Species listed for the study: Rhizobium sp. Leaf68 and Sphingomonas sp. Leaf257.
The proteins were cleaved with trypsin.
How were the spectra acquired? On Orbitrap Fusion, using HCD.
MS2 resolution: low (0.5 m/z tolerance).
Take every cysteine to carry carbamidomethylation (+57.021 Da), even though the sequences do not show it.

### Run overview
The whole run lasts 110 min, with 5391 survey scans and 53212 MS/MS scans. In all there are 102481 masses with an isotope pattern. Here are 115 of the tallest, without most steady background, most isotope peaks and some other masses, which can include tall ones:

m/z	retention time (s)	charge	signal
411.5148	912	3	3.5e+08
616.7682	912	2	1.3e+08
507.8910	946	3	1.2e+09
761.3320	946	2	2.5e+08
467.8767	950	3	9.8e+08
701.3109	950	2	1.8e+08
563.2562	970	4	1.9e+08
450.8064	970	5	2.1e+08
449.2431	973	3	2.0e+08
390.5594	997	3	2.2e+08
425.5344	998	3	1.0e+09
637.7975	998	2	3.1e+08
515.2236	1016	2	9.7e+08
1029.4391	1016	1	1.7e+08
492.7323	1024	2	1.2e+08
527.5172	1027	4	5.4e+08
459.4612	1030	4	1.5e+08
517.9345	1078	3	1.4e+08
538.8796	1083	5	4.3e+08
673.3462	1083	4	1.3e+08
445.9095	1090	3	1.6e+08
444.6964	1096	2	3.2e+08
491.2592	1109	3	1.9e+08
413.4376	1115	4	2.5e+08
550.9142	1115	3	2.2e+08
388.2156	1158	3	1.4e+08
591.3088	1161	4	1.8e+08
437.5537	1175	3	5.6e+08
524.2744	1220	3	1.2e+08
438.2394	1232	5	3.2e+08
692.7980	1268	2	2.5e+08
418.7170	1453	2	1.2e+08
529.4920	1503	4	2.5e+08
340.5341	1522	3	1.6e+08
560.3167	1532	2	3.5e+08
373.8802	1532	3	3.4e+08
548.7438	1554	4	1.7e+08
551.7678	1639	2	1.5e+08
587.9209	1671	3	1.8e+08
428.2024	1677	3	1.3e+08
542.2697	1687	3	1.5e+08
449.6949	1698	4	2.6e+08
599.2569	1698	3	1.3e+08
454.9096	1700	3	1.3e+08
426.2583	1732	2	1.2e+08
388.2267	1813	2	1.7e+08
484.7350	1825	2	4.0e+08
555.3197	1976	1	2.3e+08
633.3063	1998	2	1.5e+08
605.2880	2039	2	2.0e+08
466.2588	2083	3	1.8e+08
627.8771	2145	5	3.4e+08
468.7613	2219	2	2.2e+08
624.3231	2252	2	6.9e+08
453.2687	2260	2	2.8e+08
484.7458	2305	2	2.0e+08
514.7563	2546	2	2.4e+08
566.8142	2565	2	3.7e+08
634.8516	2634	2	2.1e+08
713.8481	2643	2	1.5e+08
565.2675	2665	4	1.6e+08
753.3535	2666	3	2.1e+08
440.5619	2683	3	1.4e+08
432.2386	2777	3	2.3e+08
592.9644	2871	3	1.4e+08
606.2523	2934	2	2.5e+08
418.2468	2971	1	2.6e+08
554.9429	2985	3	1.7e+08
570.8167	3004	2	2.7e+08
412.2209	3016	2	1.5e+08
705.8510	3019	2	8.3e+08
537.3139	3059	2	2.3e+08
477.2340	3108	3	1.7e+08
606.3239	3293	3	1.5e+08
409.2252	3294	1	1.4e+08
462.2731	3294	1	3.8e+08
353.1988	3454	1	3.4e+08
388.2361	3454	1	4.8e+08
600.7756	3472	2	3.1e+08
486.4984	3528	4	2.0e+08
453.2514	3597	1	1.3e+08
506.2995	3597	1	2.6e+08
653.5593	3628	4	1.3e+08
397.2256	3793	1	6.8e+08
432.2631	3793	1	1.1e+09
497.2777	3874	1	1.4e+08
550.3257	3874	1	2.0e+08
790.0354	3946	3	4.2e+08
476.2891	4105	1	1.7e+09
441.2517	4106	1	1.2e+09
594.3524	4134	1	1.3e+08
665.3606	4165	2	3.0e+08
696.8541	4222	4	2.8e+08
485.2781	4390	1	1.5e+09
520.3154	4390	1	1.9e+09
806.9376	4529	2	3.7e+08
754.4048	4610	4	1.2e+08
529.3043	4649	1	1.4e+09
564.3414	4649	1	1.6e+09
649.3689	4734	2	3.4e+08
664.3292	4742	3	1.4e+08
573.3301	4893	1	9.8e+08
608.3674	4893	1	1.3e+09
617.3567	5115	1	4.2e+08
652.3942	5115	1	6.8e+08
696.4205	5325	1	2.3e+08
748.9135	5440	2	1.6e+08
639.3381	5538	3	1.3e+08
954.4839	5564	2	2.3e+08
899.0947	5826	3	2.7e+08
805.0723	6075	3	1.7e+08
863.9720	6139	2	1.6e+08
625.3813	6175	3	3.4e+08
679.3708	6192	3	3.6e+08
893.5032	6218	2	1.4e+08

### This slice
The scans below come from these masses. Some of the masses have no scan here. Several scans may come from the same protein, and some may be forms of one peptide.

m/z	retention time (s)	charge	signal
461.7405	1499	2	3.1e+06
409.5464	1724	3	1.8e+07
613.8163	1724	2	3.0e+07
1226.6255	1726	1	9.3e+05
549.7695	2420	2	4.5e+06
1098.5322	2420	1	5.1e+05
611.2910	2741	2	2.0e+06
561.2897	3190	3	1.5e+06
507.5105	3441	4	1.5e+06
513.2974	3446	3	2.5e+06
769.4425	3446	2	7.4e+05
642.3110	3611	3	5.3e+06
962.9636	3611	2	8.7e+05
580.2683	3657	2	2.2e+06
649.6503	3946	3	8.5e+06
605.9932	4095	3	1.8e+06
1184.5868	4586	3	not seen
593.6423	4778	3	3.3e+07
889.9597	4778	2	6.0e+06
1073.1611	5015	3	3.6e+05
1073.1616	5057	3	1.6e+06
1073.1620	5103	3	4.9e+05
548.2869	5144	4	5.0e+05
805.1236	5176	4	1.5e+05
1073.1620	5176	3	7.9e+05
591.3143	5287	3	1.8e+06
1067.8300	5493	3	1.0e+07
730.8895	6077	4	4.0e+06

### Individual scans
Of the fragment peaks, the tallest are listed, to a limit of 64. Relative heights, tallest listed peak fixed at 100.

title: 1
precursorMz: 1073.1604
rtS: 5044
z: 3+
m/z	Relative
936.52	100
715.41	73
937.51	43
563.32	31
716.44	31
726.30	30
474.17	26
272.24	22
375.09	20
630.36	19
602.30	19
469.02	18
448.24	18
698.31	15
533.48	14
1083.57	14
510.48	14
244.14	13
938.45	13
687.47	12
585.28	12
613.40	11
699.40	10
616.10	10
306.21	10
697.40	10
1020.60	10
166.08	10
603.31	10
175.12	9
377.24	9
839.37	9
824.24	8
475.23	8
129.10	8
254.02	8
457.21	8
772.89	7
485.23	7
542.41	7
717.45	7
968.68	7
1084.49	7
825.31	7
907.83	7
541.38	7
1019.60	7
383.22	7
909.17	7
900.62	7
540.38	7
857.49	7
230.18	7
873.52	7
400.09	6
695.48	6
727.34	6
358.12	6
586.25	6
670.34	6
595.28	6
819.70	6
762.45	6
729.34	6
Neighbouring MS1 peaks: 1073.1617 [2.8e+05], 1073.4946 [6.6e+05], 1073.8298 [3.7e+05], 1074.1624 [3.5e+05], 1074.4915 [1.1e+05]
Fragment assignments:
- y1, 175.12
- y2, 306.21
- y3, 377.24
- y4, 448.24
- y8²⁺, 469.02
- b4, 485.23
- y9²⁺, 542.41
- y5, 563.32
- a6, 687.47
- b6-H2O, 697.40
- b6-NH3, 698.31
- b6, 715.41
- b6 13C, 716.44
- y6, 726.30
- y6 13C, 727.34
- y14²⁺, 824.24
- y7, 839.37
- y8, 936.52
- y8 13C, 937.51
- b9, 968.68
- y9, 1083.57
- y9 13C, 1084.49
Rank 1: IKNEMVPGVEGGMTQYDGEVM(ox)PIYDAAMR
Probability correct: 98%

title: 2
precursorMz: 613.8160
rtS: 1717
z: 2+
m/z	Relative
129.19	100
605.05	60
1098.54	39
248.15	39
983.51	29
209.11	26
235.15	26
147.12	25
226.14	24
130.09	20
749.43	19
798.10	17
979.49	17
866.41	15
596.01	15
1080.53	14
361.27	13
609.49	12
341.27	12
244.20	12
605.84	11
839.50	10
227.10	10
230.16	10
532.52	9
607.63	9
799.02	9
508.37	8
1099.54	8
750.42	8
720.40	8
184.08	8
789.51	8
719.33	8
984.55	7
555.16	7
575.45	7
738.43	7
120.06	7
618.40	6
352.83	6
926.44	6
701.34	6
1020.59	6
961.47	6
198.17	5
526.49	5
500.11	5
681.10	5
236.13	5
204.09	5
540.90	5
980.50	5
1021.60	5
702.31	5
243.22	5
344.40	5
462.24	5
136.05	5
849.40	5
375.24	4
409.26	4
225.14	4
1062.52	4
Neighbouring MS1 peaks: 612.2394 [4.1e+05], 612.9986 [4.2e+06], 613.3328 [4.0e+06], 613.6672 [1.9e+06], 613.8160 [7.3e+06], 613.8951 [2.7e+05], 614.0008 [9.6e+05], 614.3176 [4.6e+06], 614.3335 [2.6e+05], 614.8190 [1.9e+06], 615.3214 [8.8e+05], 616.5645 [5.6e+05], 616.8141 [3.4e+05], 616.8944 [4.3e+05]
Fragment assignments:
- Imm-F, 120.06
- y1-H2O, 129.19
- y1, 147.12
- b2-H2O, 226.14
- y2-H2O, 230.16
- b2, 244.20
- y2, 248.15
- y3, 361.27
- y4, 508.37
- parent-H2O²⁺, 605.05
- y5, 609.49
- b6, 618.40
- b7-H2O, 701.34
- b7, 719.33
- y6-H2O, 720.40
- y6, 738.43
- y7, 839.50
- b8-NH3, 849.40
- b8, 866.41
- y8, 926.44
- b9-H2O, 961.47
- b9, 979.49
- b9 13C, 980.50
- y9, 983.51
- y9 13C, 984.55
- b10-H2O, 1062.52
- b10, 1080.53
- y10, 1098.54
- y10 13C, 1099.54
Rank 1: KDGSTETFLTK
Probability correct: 99%

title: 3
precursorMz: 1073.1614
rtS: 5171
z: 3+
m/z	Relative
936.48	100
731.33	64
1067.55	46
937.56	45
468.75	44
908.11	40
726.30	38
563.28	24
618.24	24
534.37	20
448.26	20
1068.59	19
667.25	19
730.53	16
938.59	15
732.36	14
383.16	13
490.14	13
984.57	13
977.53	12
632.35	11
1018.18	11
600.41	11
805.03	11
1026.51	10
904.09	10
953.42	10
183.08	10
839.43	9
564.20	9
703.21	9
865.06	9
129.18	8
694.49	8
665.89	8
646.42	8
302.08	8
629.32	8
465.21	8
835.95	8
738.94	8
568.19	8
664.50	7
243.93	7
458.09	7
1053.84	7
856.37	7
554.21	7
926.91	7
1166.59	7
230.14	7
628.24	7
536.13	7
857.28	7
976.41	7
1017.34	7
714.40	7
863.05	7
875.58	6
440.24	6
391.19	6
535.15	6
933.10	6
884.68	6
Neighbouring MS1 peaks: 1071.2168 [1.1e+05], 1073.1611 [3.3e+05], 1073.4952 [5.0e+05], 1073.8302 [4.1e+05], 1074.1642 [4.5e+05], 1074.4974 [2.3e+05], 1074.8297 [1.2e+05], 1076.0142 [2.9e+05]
The same precursor as scan 1, but 2 min later. A modification may sit on another residue here, which would move the fragments between the two sites. Recurring here: scan 1's y4, y5, y6, y7, y8 and y8²⁺.
Fragment assignments:
- y4, 448.26
- y8²⁺, 468.75
- y9²⁺, 534.37
- y5, 563.28
- y5 13C, 564.20
- b5, 632.35
- b6-NH3, 714.40
- y6, 726.30
- b14²⁺, 730.53
- b6, 731.33
- b6 13C, 732.36
- y7, 839.43
- y8, 936.48
- y8 13C, 937.56
- b18-NH3²⁺ or b18-H2O²⁺, 953.42
- b9, 984.57
- b19²⁺, 1026.51
- y9, 1067.55
- y9 13C, 1068.59
- y10, 1166.59
Rank 1: IKNEM(ox)VPGVEGGMTQYDGEVMPIYDAAMR
Probability correct: 90%

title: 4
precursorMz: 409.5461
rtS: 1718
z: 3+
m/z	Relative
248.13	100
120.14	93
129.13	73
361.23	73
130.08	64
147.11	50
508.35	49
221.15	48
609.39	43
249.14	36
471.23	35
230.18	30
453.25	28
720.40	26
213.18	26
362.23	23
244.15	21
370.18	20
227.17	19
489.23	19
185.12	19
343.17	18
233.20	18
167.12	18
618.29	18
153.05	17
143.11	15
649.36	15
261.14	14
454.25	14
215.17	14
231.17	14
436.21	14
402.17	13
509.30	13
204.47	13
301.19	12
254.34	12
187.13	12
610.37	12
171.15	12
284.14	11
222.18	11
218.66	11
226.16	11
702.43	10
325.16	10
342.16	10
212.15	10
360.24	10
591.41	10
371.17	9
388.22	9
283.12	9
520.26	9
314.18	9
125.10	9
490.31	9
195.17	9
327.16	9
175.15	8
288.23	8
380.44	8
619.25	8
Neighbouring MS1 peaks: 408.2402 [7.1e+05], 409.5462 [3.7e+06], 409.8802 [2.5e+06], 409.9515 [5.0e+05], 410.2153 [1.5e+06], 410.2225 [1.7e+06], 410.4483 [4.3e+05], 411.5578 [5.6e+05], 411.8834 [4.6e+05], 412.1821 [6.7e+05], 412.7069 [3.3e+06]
Same neutral mass as scan 2, in a different charge state and at about the same time. The peaks in common include scan 2's b2, b6, y1, y2, y3, y4 and y5.
Fragment assignments:
- Imm-F, 120.14
- y1-H2O, 129.13
- y1, 147.11
- b2-H2O, 226.16
- y2-H2O, 230.18
- b2, 244.15
- y2, 248.13
- b3-H2O, 283.12
- b3-NH3, 284.14
- b3, 301.19
- b7²⁺ or a4, 360.24
- y3, 361.23
- y3 13C, 362.23
- b4-H2O or y6²⁺, 370.18
- b4, 388.22
- b5-H2O, 471.23
- b5, 489.23
- y4, 508.35
- y4 13C, 509.30
- y5, 609.39
- y5 13C, 610.37
- b6, 618.29
- b6 13C, 619.25
Rank 1: KDGSTETFLTK
Probability correct: 99%

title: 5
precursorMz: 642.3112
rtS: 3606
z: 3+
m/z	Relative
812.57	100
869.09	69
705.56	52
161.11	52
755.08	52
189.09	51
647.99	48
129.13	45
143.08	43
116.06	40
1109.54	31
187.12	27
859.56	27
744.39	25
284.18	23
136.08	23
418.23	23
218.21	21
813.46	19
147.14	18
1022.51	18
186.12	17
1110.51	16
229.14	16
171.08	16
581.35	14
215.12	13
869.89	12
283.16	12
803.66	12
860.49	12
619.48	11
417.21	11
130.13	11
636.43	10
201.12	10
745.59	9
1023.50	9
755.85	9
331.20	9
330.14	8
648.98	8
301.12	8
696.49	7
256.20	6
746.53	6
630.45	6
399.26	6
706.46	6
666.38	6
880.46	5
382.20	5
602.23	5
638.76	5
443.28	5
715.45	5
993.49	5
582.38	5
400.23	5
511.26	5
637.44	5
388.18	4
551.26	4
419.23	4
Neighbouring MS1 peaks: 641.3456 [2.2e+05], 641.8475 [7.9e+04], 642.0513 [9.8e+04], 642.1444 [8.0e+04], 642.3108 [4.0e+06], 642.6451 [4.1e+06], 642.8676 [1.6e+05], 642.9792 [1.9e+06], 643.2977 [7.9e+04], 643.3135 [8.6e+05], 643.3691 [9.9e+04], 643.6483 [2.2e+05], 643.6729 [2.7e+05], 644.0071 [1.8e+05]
Fragment assignments:
- y1-H2O, 129.13
- Imm-Y, 136.08
- y1, 147.14
- a2, 161.11
- b2-H2O, 171.08
- b2, 189.09
- y2-NH3, 201.12
- y2, 218.21
- b3-H2O, 284.18
- y3, 331.20
- b4-H2O, 399.26
- b4, 417.21
- y4, 418.23
- y4 13C, 419.23
- b9-H2O²⁺, 443.28
- y5, 581.35
- y10²⁺, 619.48
- parent-H2O³⁺, 636.43
- y11²⁺, 647.99
- y12-H2O²⁺, 696.49
- y12²⁺, 705.56
- y6, 744.39
- y13²⁺, 755.08
- y14²⁺, 812.57
- y7, 859.56
- y7 13C, 860.49
- y15²⁺, 869.09
- y8, 1022.51
- y8 13C, 1023.50
- y9, 1109.54
- y9 13C, 1110.51
Rank 1: STLDVDGKSYDYYSLAK
Probability correct: 99%

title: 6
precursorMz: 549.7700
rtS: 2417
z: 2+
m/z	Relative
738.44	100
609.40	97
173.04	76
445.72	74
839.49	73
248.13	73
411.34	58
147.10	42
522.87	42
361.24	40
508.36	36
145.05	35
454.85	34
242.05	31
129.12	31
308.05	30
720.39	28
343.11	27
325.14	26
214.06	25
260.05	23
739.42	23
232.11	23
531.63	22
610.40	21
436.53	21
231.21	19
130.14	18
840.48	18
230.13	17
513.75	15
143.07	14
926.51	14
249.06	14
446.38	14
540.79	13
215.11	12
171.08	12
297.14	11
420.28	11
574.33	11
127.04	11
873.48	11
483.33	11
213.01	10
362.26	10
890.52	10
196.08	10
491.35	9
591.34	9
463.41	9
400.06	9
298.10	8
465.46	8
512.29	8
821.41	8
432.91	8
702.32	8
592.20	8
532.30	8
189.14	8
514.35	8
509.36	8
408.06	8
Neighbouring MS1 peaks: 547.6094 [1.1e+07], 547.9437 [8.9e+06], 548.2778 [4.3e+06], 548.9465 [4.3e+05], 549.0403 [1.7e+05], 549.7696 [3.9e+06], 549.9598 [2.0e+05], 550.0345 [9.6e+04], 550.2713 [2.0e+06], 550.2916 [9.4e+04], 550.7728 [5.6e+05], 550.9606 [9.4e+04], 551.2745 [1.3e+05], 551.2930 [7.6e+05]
Against scan 4, this peptide measures about 128.09 Da lighter. The peaks in common include scan 4's y1, y2, y3, y4 and y5. Shifted by that mass: scan 4's b3 to 173.04 (b2 here), b4 to 260.05 (b3 here).
Fragment assignments:
- y1-H2O, 129.12
- a2, 145.05
- y1, 147.10
- b2, 173.04
- y2-NH3, 231.21
- a3, 232.11
- b3-H2O, 242.05
- y2, 248.13
- b3, 260.05
- b4-H2O, 343.11
- y3, 361.24
- y3 13C, 362.26
- y7²⁺, 420.28
- y4-NH3, 491.35
- y4, 508.36
- y4 13C, 509.36
- parent-H2O²⁺, 540.79
- b6 or y5-H2O, 591.34
- y5, 609.40
- y5 13C, 610.40
- y6-H2O or b7-H2O, 720.39
- y6, 738.44
- y6 13C, 739.42
- y7, 839.49
- y7 13C, 840.48
- y8, 926.51
Rank 1: DGSTETFLTK
Probability correct: 99%

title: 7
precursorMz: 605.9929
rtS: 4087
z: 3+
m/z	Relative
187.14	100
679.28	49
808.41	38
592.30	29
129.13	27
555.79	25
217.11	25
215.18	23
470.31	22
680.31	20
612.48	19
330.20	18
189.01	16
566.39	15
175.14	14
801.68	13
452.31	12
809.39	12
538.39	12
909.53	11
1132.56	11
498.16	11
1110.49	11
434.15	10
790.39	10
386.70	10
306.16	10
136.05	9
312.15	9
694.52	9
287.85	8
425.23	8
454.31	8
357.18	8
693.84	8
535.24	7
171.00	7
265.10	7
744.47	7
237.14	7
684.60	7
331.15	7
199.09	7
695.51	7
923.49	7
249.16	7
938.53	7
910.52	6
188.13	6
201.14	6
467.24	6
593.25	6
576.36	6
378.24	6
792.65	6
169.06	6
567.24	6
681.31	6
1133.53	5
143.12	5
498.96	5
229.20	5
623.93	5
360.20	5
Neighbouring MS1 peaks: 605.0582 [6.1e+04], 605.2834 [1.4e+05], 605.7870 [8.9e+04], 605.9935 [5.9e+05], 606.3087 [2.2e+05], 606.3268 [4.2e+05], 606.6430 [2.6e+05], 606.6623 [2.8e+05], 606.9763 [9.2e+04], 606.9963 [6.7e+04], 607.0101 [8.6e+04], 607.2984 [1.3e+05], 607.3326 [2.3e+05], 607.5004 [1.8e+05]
Fragment assignments:
- y1, 175.14
- a2, 187.14
- b2, 215.18
- y2, 306.16
- b3-H2O, 312.15
- b3, 330.20
- b4-H2O, 425.23
- y3, 434.15
- y8²⁺, 454.31
- y4, 535.24
- y5, 592.30
- y5 13C, 593.25
- y7-H2O, 790.39
- y15²⁺, 801.68
- y7, 808.41
- y7 13C, 809.39
- b9, 909.53
- b9 13C, 910.52
- y11, 1132.56
- y11 13C, 1133.53
Rank 1: TIDLKLPAGVDTGTQMR
Probability correct: 99%

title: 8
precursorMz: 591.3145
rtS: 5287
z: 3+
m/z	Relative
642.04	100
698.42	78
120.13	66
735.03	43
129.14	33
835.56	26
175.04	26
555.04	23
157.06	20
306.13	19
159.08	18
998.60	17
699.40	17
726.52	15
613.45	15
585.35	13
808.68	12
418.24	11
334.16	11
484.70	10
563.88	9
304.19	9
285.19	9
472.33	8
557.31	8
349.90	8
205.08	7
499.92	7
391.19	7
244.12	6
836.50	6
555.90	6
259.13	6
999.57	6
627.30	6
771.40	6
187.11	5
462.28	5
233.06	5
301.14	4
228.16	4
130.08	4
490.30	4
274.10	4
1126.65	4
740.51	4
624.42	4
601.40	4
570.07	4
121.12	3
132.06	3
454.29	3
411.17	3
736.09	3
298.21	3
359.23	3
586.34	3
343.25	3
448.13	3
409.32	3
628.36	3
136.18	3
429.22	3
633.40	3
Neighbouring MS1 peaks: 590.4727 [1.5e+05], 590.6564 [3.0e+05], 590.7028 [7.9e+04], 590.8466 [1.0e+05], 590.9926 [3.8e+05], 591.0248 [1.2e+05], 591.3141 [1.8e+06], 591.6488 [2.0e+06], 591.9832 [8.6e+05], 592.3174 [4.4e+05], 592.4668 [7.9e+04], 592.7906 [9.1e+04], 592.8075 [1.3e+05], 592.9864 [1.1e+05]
Fragment assignments:
- Imm-F, 120.13
- a2, 129.14
- Imm-Y, 136.18
- b2, 157.06
- Imm-W, 159.08
- y1, 175.04
- y5²⁺, 301.14
- b3, 304.19
- y6²⁺, 349.90
- y3, 359.23
- y7²⁺, 418.24
- y4-H2O, 454.29
- a4, 462.28
- y4, 472.33
- b4, 490.30
- y8²⁺, 499.92
- y9-H2O²⁺, 555.04
- y9²⁺, 563.88
- parent-H2O³⁺, 585.35
- y5, 601.40
- y10²⁺, 613.45
- y11²⁺, 642.04
- y6, 698.42
- y6 13C, 699.40
- y12²⁺, 735.03
- y13²⁺, 808.68
- y7, 835.56
- y7 13C, 836.50
- y8, 998.60
- y8 13C, 999.57
- y9, 1126.65
Rank 1: GVFWGVQYHPELALR
Probability correct: 99%

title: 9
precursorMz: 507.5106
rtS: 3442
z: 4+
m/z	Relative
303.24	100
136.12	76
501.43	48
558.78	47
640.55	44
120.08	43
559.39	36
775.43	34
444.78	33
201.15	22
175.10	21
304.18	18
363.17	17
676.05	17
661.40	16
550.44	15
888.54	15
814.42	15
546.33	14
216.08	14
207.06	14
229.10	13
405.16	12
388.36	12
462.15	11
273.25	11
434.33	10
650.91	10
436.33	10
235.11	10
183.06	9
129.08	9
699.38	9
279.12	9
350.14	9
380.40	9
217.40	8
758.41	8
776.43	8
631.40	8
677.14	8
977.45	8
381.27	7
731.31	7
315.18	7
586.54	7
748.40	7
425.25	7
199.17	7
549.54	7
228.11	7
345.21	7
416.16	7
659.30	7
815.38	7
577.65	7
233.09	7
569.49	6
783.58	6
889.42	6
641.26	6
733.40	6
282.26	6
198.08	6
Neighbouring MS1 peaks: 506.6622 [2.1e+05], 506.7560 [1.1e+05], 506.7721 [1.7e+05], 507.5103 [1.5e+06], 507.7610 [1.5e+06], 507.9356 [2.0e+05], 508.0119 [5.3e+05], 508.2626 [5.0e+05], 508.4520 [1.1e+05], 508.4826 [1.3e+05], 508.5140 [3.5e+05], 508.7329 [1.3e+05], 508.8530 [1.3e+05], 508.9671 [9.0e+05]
Fragment assignments:
- Imm-F, 120.08
- Imm-Y, 136.12
- y1, 175.10
- a2, 207.06
- b2, 235.11
- y2, 303.24
- b3-H2O, 345.21
- b3, 363.17
- y6²⁺, 388.36
- y7²⁺, 444.78
- b4, 462.15
- y8²⁺, 501.43
- y4, 546.33
- y9²⁺, 558.78
- y10-H2O²⁺, 631.40
- y10²⁺, 640.55
- b6-H2O, 659.30
- y5, 661.40
- y11²⁺, 676.05
- b7-NH3, 731.31
- b7, 748.40
- y6-NH3, 758.41
- y6, 775.43
- y6 13C, 776.43
- y13²⁺, 783.58
- y7, 888.54
- y7 13C, 889.42
Rank 1: FSQVTNAYDLLNDKDKR
Probability correct: 99%

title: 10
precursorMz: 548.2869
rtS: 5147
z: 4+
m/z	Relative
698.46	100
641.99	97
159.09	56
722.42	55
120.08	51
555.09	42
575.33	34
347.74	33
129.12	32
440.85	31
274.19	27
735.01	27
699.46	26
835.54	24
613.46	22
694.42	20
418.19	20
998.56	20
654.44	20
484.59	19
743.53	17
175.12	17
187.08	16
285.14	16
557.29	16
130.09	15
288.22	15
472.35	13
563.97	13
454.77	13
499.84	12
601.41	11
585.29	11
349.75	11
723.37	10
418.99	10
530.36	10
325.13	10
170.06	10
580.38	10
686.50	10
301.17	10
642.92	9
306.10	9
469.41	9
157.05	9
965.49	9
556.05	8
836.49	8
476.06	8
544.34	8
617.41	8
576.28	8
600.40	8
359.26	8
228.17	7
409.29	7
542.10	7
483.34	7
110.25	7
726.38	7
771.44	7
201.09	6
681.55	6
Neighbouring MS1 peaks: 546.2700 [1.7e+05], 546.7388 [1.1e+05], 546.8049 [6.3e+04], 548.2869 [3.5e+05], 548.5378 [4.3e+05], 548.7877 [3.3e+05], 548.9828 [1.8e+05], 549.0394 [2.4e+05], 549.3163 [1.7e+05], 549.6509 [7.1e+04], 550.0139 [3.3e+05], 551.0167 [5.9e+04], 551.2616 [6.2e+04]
Relative to scan 8, the neutral mass is about 418.20 Da heavier. Recurring here: scan 8's y6²⁺, y7, y8, y8²⁺, y9²⁺, y10²⁺, y11²⁺ and y12²⁺. Shifted by that mass: scan 8's b2 to 575.33 (b5 here), b3 to 722.42 (b6 here).
Fragment assignments:
- Imm-H, 110.25
- Imm-F, 120.08
- Imm-W, 159.09
- y1, 175.12
- y2, 288.22
- y6²⁺, 349.75
- y3, 359.26
- b7²⁺, 454.77
- y4, 472.35
- b8²⁺, 483.34
- y8²⁺, 499.84
- b5-H2O, 557.29
- y9²⁺, 563.97
- b5, 575.33
- b5 13C, 576.28
- y5, 601.41
- y10²⁺, 613.46
- y11²⁺, 641.99
- a6, 694.42
- y6, 698.46
- y6 13C, 699.46
- b6, 722.42
- b6 13C, 723.37
- y12²⁺, 735.01
- y7, 835.54
- y7 13C, 836.49
- b8, 965.49
- y8, 998.56
Rank 1: FDRGVFWGVQYHPELALR
Probability correct: 99%

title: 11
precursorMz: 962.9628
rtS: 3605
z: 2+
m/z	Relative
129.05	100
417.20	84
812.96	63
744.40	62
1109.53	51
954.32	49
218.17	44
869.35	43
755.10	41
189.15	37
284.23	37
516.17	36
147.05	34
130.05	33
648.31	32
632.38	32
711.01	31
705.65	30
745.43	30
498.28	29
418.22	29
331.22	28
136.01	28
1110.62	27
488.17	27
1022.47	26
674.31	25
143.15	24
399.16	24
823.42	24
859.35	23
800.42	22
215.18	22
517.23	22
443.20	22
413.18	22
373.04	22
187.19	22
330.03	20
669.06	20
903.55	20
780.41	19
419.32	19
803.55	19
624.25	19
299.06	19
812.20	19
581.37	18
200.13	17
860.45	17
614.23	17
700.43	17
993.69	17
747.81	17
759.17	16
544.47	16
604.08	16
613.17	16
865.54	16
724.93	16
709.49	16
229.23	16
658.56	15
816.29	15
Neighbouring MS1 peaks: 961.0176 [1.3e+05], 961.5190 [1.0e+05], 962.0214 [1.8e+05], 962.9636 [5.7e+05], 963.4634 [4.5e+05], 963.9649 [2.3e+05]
The same neutral mass as scan 5, in a different charge state and at about the same time. Shared peaks include scan 5's y6, y7, y8, y9, y11²⁺, y12²⁺, y13²⁺ and y15²⁺.
Fragment assignments:
- y1-H2O, 129.05
- Imm-Y, 136.01
- y1, 147.05
- b2, 189.15
- y2-H2O, 200.13
- y2, 218.17
- b3-H2O, 284.23
- y3, 331.22
- b4-H2O, 399.16
- b4, 417.20
- b5-H2O, 498.28
- b5, 516.17
- y5, 581.37
- y11²⁺, 648.31
- y12²⁺, 705.65
- y6, 744.40
- y6 13C, 745.43
- y13²⁺, 755.10
- b8, 816.29
- y7, 859.35
- y15²⁺, 869.35
- b9, 903.55
- parent-H2O²⁺, 954.32
- y8, 1022.47
- y9, 1109.53
- y9 13C, 1110.62
Rank 1: STLDVDGKSYDYYSLAK
Probability correct: 99%

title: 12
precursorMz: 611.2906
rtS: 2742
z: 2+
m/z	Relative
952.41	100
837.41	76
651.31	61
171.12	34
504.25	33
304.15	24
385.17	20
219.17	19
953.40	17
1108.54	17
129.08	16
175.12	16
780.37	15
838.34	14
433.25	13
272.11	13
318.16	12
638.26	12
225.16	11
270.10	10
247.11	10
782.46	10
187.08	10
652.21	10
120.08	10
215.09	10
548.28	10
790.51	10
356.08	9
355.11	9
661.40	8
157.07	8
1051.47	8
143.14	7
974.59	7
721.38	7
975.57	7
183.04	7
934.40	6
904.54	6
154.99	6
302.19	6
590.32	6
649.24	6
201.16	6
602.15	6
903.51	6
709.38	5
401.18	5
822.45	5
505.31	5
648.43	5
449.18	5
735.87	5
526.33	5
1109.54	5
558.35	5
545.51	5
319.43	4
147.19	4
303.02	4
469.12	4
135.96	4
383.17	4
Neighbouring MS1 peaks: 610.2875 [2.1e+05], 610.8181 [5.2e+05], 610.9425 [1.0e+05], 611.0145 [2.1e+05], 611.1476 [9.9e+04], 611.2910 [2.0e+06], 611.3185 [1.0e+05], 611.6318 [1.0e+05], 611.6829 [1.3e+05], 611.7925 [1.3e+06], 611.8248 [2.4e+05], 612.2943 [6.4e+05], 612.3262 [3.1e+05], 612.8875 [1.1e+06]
Fragment assignments:
- Imm-F, 120.08
- a2, 143.14
- y1-H2O, 157.07
- b2, 171.12
- y1, 175.12
- b3, 270.10
- y2, 304.15
- b4, 385.17
- y3, 433.25
- y4, 504.25
- y4 13C, 505.31
- y9²⁺, 526.33
- y5, 651.31
- y5 13C, 652.21
- y6, 780.37
- y7, 837.41
- y7 13C, 838.34
- y8-H2O, 934.40
- y8, 952.41
- y8 13C, 953.40
- y9, 1051.47
- y10, 1108.54
- y10 13C, 1109.54
Rank 1: LGVDGEFAEER
Probability correct: 99%

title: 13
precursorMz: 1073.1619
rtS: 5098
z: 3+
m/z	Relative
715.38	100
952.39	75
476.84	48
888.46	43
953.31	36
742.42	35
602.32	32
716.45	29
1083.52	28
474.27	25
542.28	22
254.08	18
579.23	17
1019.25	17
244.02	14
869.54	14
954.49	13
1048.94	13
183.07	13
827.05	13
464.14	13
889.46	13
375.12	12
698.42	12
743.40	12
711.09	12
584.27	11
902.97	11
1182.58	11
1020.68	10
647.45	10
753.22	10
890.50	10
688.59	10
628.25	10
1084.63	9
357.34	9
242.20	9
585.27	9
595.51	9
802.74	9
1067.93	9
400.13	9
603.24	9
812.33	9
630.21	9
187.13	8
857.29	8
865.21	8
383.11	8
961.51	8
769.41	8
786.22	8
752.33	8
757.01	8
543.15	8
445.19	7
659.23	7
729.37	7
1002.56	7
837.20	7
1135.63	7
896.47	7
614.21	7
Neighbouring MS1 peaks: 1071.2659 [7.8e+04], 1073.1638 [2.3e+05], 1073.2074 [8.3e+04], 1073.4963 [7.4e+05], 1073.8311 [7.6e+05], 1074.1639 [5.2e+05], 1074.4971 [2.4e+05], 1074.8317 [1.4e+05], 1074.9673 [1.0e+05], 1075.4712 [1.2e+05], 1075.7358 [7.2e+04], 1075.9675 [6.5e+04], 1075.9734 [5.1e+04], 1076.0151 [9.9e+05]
Same precursor as scan 1. A modification may sit on another residue here, which would move the fragments between the two sites. Recurring here: scan 1's b6, y9 and y9²⁺.
Fragment assignments:
- b2, 242.20
- y3-H2O, 375.12
- y4, 464.14
- y8²⁺, 476.84
- y9²⁺, 542.28
- y5, 579.23
- b6-NH3, 698.42
- b6, 715.38
- b6 13C, 716.45
- y6, 742.42
- y6 13C, 743.40
- b15²⁺, 786.22
- b7, 812.33
- b8, 869.54
- y8, 952.39
- y8 13C, 953.31
- b20²⁺, 1067.93
- y9, 1083.52
- y9 13C, 1084.63
- y10, 1182.58
Rank 1: IKNEMVPGVEGGMTQYDGEVMPIYDAAM(ox)R
Probability correct: 90%

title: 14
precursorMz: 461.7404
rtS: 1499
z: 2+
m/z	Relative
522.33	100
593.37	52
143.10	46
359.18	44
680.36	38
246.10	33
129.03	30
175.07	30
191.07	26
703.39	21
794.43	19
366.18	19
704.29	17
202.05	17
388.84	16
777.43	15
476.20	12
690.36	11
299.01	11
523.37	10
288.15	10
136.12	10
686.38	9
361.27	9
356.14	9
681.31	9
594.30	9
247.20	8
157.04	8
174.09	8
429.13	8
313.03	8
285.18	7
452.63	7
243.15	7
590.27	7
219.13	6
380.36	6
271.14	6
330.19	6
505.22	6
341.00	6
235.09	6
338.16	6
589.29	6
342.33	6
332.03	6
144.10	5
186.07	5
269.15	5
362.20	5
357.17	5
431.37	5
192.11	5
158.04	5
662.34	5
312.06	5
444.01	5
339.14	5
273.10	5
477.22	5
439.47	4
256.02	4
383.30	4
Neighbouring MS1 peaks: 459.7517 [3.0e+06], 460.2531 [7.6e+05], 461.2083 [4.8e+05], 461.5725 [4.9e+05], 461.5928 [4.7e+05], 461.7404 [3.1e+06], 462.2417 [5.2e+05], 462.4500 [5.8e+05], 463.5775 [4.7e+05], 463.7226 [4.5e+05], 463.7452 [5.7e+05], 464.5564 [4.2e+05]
Fragment assignments:
- b2, 129.03
- Imm-Y, 136.12
- y1-H2O, 157.04
- y1, 175.07
- b3, 243.15
- y2-NH3, 271.14
- y2, 288.15
- b4-H2O, 312.06
- b4-NH3, 313.03
- b4, 330.19
- y3, 359.18
- y7-H2O²⁺, 388.84
- y4-NH3, 505.22
- y4, 522.33
- y4 13C, 523.37
- y5, 593.37
- y5 13C, 594.30
- y6-H2O, 662.34
- y6, 680.36
- y6 13C, 681.31
- y7-NH3, 777.43
- y7, 794.43
Rank 1: GANSAYALR
Probability correct: 99%

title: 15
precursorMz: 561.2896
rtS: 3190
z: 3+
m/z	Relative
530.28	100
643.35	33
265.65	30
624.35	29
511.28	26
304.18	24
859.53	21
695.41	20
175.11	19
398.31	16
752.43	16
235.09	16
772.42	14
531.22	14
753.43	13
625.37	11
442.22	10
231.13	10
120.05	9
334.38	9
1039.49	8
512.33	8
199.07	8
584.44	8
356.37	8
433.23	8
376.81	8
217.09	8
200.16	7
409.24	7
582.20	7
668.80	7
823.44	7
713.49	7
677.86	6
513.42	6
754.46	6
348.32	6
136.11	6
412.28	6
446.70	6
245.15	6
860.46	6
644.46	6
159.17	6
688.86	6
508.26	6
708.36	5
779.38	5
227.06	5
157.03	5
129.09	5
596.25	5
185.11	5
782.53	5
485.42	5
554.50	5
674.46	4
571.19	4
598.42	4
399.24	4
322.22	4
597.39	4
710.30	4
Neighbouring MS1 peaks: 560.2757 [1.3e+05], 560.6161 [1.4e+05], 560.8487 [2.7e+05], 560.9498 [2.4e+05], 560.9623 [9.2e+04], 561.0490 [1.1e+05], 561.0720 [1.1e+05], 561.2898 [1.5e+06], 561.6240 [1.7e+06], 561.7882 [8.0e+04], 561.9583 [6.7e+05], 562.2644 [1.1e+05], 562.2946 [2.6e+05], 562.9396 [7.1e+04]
Fragment assignments:
- Imm-Y, 136.11
- y1, 175.11
- b2, 235.09
- y4²⁺, 265.65
- y2, 304.18
- y5²⁺, 322.22
- b6²⁺, 348.32
- b3, 398.31
- b3 13C, 399.24
- b7²⁺, 412.28
- y3, 433.23
- b4, 511.28
- b4 13C, 512.33
- y4, 530.28
- y4 13C, 531.22
- b5, 624.35
- y5, 643.35
- y5 13C, 644.46
- b6, 695.41
- y6, 772.42
- b7, 823.44
- y7, 859.53
- y7 13C, 860.46
- b9, 1039.49
Rank 1: PHYLIAQSELPEER
Probability correct: 99%

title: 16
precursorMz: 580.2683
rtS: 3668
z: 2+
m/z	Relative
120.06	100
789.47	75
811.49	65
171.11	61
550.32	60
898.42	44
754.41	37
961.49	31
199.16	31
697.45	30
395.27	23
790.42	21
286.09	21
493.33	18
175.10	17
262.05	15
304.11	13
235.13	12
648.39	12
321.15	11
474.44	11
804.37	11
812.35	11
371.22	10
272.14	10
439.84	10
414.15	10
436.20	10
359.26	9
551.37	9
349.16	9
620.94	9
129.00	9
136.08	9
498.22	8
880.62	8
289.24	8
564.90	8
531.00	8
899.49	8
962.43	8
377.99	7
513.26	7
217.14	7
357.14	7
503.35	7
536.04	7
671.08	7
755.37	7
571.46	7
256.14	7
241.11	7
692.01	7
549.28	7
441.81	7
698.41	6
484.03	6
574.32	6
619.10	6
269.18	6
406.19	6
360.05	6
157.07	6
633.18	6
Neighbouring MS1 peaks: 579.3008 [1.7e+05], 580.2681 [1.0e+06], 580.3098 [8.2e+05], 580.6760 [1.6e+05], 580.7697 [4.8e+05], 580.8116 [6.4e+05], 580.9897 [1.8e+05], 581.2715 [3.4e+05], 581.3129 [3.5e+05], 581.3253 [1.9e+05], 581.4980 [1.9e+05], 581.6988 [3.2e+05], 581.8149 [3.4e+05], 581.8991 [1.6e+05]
Fragment assignments:
- Imm-F, 120.06
- y1-H2O, 157.07
- y1, 175.10
- b3, 262.05
- y3-NH3, 272.14
- y3, 289.24
- a4, 321.15
- b4, 349.16
- b5, 406.19
- y4, 436.20
- y5, 493.33
- y6, 550.32
- y6 13C, 551.37
- parent-H2O²⁺, 571.46
- y7, 697.45
- y7 13C, 698.41
- y8, 754.41
- y8 13C, 755.37
- y9, 811.49
- y9 13C, 812.35
- y10, 898.42
- y10 13C, 899.49
Rank 1: GGFSGGFGGFGGR
Probability correct: 99%

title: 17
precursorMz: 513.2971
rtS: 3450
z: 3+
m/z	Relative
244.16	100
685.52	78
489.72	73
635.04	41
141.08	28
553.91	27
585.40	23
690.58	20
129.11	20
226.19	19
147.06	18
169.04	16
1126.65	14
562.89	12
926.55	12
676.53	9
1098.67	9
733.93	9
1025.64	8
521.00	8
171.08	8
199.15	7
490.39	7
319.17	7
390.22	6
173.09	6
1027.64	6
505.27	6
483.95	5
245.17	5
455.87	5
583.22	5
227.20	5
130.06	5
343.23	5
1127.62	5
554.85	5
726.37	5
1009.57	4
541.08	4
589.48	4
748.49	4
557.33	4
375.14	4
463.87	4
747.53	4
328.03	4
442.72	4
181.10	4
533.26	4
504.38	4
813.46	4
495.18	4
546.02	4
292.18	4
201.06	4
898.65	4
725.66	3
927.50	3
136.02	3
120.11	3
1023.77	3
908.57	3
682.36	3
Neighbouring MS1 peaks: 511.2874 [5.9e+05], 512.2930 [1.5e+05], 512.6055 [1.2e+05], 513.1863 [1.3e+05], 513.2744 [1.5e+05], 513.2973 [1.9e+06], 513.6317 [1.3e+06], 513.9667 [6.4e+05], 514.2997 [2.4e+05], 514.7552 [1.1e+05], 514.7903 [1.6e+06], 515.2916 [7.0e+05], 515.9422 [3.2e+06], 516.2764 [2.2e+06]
Fragment assignments:
- y1-H2O, 129.11
- a2, 141.08
- y1, 147.06
- b2, 169.04
- y2-H2O, 226.19
- y2, 244.16
- y3, 343.23
- y8²⁺, 442.72
- y13³⁺, 489.72
- y9²⁺, 521.00
- y5, 557.33
- y10²⁺, 585.40
- y11²⁺, 635.04
- y12-H2O²⁺, 676.53
- y12²⁺, 685.52
- y13²⁺, 733.93
Rank 1: APTVERPVMLTVPK
Probability correct: 99%

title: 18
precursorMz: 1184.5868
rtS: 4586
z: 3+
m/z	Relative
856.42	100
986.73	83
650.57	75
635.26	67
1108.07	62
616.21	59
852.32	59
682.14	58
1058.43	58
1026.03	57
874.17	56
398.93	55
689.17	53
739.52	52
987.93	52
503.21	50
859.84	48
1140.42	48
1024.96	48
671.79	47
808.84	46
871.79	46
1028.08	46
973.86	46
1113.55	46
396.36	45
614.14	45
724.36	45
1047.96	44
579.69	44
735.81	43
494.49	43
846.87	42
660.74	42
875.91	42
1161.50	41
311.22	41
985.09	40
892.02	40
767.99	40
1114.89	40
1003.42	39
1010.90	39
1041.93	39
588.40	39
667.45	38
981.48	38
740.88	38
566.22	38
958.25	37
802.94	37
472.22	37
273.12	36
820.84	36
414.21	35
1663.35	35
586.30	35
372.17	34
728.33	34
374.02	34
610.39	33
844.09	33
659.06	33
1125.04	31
Fragment assignments: no assignments
Rank 1: unknown

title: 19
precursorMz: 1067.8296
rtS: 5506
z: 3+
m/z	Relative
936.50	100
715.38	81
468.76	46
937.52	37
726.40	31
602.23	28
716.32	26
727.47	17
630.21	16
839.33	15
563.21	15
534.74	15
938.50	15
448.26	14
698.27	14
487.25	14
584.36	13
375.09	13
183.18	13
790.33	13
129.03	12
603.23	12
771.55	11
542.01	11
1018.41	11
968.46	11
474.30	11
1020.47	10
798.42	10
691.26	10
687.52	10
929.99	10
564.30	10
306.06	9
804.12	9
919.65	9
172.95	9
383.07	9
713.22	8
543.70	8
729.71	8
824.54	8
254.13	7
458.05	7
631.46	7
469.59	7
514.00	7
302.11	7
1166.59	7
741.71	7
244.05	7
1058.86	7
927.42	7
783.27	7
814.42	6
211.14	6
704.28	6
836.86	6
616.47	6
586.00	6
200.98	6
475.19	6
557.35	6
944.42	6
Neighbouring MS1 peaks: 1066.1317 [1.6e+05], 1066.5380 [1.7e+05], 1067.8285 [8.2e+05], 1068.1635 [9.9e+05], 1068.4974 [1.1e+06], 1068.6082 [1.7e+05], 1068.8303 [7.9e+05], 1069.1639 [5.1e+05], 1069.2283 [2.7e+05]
Compared with scan 1, this peptide measures about 15.99 Da lighter. Recurring here: that scan's b9, y2, y4, y5, y6, y7, y8 and y8²⁺.
Fragment assignments:
- y2, 306.06
- y4, 448.26
- y8²⁺, 468.76
- y5, 563.21
- b5, 616.47
- b6-NH3, 698.27
- b6, 715.38
- b6 13C, 716.32
- y6, 726.40
- y6 13C, 727.47
- y7, 839.33
- y8, 936.50
- y8 13C, 937.52
- b9, 968.46
- b19²⁺, 1018.41
- y10, 1166.59
Rank 1: IKNEMVPGVEGGMTQYDGEVMPIYDAAMR
Probability correct: 90%

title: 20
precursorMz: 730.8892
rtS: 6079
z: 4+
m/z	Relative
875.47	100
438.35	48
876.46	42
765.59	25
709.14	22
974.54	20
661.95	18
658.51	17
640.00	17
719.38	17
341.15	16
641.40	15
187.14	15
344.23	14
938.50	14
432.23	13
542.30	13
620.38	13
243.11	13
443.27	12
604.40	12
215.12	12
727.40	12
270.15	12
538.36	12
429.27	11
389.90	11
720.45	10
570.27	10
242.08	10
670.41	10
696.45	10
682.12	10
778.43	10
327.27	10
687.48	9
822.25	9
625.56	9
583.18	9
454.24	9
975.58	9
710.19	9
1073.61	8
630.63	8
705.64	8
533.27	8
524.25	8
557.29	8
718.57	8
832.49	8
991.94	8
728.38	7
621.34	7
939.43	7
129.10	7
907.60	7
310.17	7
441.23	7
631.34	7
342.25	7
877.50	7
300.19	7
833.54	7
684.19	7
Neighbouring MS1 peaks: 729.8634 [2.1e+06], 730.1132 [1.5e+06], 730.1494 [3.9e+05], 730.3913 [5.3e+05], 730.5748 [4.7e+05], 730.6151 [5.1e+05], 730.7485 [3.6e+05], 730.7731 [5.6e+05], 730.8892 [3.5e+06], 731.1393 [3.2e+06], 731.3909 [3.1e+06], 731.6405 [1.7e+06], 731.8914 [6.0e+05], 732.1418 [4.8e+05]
Fragment assignments:
- y6²⁺, 389.90
- y7²⁺, 438.35
- b10²⁺, 441.23
- b6-H2O, 524.25
- b6, 542.30
- y4, 570.27
- b14²⁺, 604.40
- b15²⁺, 640.00
- y5, 641.40
- y11²⁺, 658.51
- y18³⁺, 661.95
- b7, 670.41
- b16-H2O²⁺, 687.48
- b16²⁺, 696.45
- y12²⁺, 709.14
- b8, 727.40
- y13²⁺, 765.59
- y6, 778.43
- y14²⁺, 822.25
- y7, 875.47
- y7 13C, 876.46
- b11, 938.50
- b11 13C, 939.43
- y8, 974.54
- y8 13C, 975.58
- y18²⁺, 991.94
- y9, 1073.61
Rank 1: LGGKGEQGPGGPGDAIITIEVVPHAFFTR
Probability correct: 99%

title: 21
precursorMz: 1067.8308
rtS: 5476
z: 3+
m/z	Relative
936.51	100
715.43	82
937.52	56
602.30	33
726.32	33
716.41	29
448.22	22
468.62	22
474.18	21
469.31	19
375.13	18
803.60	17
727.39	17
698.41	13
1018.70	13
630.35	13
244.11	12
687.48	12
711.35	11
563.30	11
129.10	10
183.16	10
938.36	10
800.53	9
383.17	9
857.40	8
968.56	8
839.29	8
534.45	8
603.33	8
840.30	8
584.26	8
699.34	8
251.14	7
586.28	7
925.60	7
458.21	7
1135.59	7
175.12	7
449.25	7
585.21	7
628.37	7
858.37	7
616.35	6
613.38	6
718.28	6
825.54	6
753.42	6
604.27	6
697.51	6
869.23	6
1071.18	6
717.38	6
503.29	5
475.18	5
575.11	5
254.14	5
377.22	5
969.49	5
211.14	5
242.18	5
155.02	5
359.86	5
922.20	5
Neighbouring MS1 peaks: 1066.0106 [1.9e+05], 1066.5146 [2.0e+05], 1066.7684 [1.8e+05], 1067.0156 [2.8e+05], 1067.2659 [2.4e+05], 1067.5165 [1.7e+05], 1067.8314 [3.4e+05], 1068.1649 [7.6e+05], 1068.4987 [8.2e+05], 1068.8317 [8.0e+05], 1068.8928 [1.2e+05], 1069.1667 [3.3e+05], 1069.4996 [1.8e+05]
The same precursor as scan 19 and at about the same time. Shared peaks include that scan's b6, b9, b19²⁺, y4, y5, y6, y7 and y8.
Fragment assignments:
- y1, 175.12
- b2, 242.18
- y3, 377.22
- y4, 448.22
- y4 13C, 449.25
- y9²⁺, 534.45
- y5, 563.30
- b5, 616.35
- a6, 687.48
- b6-NH3, 698.41
- b6-NH3 13C, 699.34
- b6, 715.43
- b6 13C, 716.41
- y6, 726.32
- y6 13C, 727.39
- y7, 839.29
- b17²⁺, 925.60
- y8, 936.51
- y8 13C, 937.52
- b9, 968.56
- b9 13C, 969.49
- b19²⁺, 1018.70
Rank 1: IKNEMVPGVEGGMTQYDGEVMPIYDAAMR
Probability correct: 99%

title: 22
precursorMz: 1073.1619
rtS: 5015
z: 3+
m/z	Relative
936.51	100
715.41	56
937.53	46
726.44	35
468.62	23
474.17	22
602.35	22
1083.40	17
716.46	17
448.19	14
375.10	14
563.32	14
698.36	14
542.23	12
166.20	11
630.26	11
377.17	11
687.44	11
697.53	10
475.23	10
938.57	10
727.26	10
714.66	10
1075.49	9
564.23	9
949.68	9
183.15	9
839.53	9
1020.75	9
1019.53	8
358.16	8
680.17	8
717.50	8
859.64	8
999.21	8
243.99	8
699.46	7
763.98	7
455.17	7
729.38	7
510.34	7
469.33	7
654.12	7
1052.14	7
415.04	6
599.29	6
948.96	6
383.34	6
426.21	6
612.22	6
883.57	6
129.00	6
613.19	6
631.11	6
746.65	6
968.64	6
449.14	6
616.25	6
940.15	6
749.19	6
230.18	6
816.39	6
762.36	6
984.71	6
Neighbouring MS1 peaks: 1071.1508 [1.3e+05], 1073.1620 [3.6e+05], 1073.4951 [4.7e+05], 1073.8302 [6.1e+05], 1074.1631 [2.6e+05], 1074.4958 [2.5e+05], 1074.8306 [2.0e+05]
The same precursor as scan 13. A modification may sit on another residue here, which would move the fragments between the two sites. Shared peaks include that scan's b6, y9 and y9²⁺.
Fragment assignments:
- b6²⁺, 358.16
- y3, 377.17
- y4, 448.19
- y4 13C, 449.14
- y9²⁺, 542.23
- y5, 563.32
- b5-NH3, 599.29
- b5, 616.25
- a6, 687.44
- b6-H2O, 697.53
- b6-NH3, 698.36
- b6-NH3 13C, 699.46
- b6, 715.41
- b6 13C, 716.46
- y6, 726.44
- y6 13C, 727.26
- y7, 839.53
- y8, 936.51
- y8 13C, 937.53
- b9, 968.64
- y9, 1083.40
Rank 1: IKNEMVPGVEGGMTQYDGEVM(ox)PIYDAAMR
Probability correct: 90%

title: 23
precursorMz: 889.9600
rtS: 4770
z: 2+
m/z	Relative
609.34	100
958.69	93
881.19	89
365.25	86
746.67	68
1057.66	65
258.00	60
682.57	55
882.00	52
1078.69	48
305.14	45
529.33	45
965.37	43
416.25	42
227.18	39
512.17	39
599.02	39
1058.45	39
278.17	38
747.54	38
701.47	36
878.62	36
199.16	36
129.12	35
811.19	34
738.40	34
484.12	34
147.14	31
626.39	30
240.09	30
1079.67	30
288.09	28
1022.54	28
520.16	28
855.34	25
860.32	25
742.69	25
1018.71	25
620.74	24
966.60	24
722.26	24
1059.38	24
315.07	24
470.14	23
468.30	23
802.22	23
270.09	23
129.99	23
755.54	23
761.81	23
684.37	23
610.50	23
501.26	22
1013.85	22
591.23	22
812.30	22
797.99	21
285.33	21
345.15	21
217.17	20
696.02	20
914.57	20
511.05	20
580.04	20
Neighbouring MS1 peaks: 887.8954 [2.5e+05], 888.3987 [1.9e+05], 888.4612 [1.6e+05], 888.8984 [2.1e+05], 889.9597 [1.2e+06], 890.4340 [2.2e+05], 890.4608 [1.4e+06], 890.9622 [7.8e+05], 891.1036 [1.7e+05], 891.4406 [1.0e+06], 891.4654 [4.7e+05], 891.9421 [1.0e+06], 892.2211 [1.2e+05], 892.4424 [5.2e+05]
Fragment assignments:
- y1-H2O, 129.12
- y1, 147.14
- b3-H2O, 270.09
- y2, 278.17
- b3, 288.09
- y3, 365.25
- b4, 416.25
- a5, 501.26
- y4, 512.17
- b5, 529.33
- y5, 609.34
- y5 13C, 610.50
- y12²⁺, 682.57
- b7-NH3, 684.37
- b7, 701.47
- y13²⁺, 746.67
- y14²⁺, 811.19
- y7, 878.62
- parent-H2O²⁺, 881.19
- b10, 1057.66
- y9, 1078.69
- y9 13C, 1079.67
Rank 1: ASEQLGDISRLPFSMK
Probability correct: 99%

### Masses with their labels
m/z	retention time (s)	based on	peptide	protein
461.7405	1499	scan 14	GANSAYALR	J domain-containing protein (A0A7Y7QSZ3)
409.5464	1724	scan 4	KDGSTETFLTK	a variant or close relative of acnA
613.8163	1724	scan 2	KDGSTETFLTK	a variant or close relative of acnA
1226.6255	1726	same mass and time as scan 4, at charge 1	KDGSTETFLTK	a variant or close relative of acnA
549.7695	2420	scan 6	DGSTETFLTK	a variant or close relative of acnA
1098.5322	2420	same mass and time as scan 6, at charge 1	DGSTETFLTK	a variant or close relative of acnA
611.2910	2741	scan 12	LGVDGEFAEER	Type 1 glutamine amidotransferase (A0ABU5LKK5)
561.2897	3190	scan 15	PHYLIAQSELPEER	Type 1 glutamine amidotransferase (A0ABU5LKK5)
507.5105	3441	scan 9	FSQVTNAYDLLNDKDKR	J domain-containing protein (A0A7Y7QSZ3)
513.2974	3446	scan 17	APTVERPVMLTVPK	a variant or close relative of J domain-containing protein (A0A7Y7QSZ3)
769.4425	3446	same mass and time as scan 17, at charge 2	APTVERPVMLTVPK	a variant or close relative of J domain-containing protein (A0A7Y7QSZ3)
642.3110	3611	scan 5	STLDVDGKSYDYYSLAK	acnA
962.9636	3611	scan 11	STLDVDGKSYDYYSLAK	acnA
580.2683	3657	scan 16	GGFSGGFGGFGGR	J domain-containing protein (A0A7Y7QSZ3)
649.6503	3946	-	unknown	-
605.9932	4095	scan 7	TIDLKLPAGVDTGTQMR	J domain-containing protein (A0A7Y7QSZ3)
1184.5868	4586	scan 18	unknown	-
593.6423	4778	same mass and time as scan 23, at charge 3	ASEQLGDISRLPFSMK	acnA
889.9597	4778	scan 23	ASEQLGDISRLPFSMK	acnA
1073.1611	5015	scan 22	IKNEMVPGVEGGMTQYDGEVM(ox)PIYDAAMR	a variant or close relative of acnA
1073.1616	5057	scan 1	IKNEMVPGVEGGMTQYDGEVM(ox)PIYDAAMR	a variant or close relative of acnA
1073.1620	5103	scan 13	IKNEMVPGVEGGMTQYDGEVMPIYDAAM(ox)R	a variant or close relative of acnA
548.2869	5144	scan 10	FDRGVFWGVQYHPELALR	Type 1 glutamine amidotransferase (A0ABU5LKK5)
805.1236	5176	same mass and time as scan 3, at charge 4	IKNEM(ox)VPGVEGGMTQYDGEVMPIYDAAMR	a variant or close relative of acnA
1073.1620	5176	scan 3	IKNEM(ox)VPGVEGGMTQYDGEVMPIYDAAMR	a variant or close relative of acnA
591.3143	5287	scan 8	GVFWGVQYHPELALR	Type 1 glutamine amidotransferase (A0ABU5LKK5)
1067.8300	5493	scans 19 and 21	IKNEMVPGVEGGMTQYDGEVMPIYDAAMR	a variant or close relative of acnA
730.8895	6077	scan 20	LGGKGEQGPGGPGDAIITIEVVPHAFFTR	J domain-containing protein (A0A7Y7QSZ3)

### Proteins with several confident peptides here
- Scans 1, 2, 3, 4, 5, 6, 11, 13, 19, 21, 22 and 23: 5 peptides of Aconitate hydratase (acnA, A0ABU5LTU5, Sphingomonas sanguinis) or of its close relatives.
- Scans 7, 9, 14, 16, 17 and 20: 6 peptides of J domain-containing protein (HKX05_09000, A0A7Y7QSZ3, Sphingomonas sanguinis) or of its close relatives.
- Scans 8, 10, 12 and 15: 4 peptides of Type 1 glutamine amidotransferase (N4G62_00295, A0ABU5LKK5, Sphingomonas sanguinis). These scans cover residues 2-15, 187-204 and 252-262 of its 280 residues.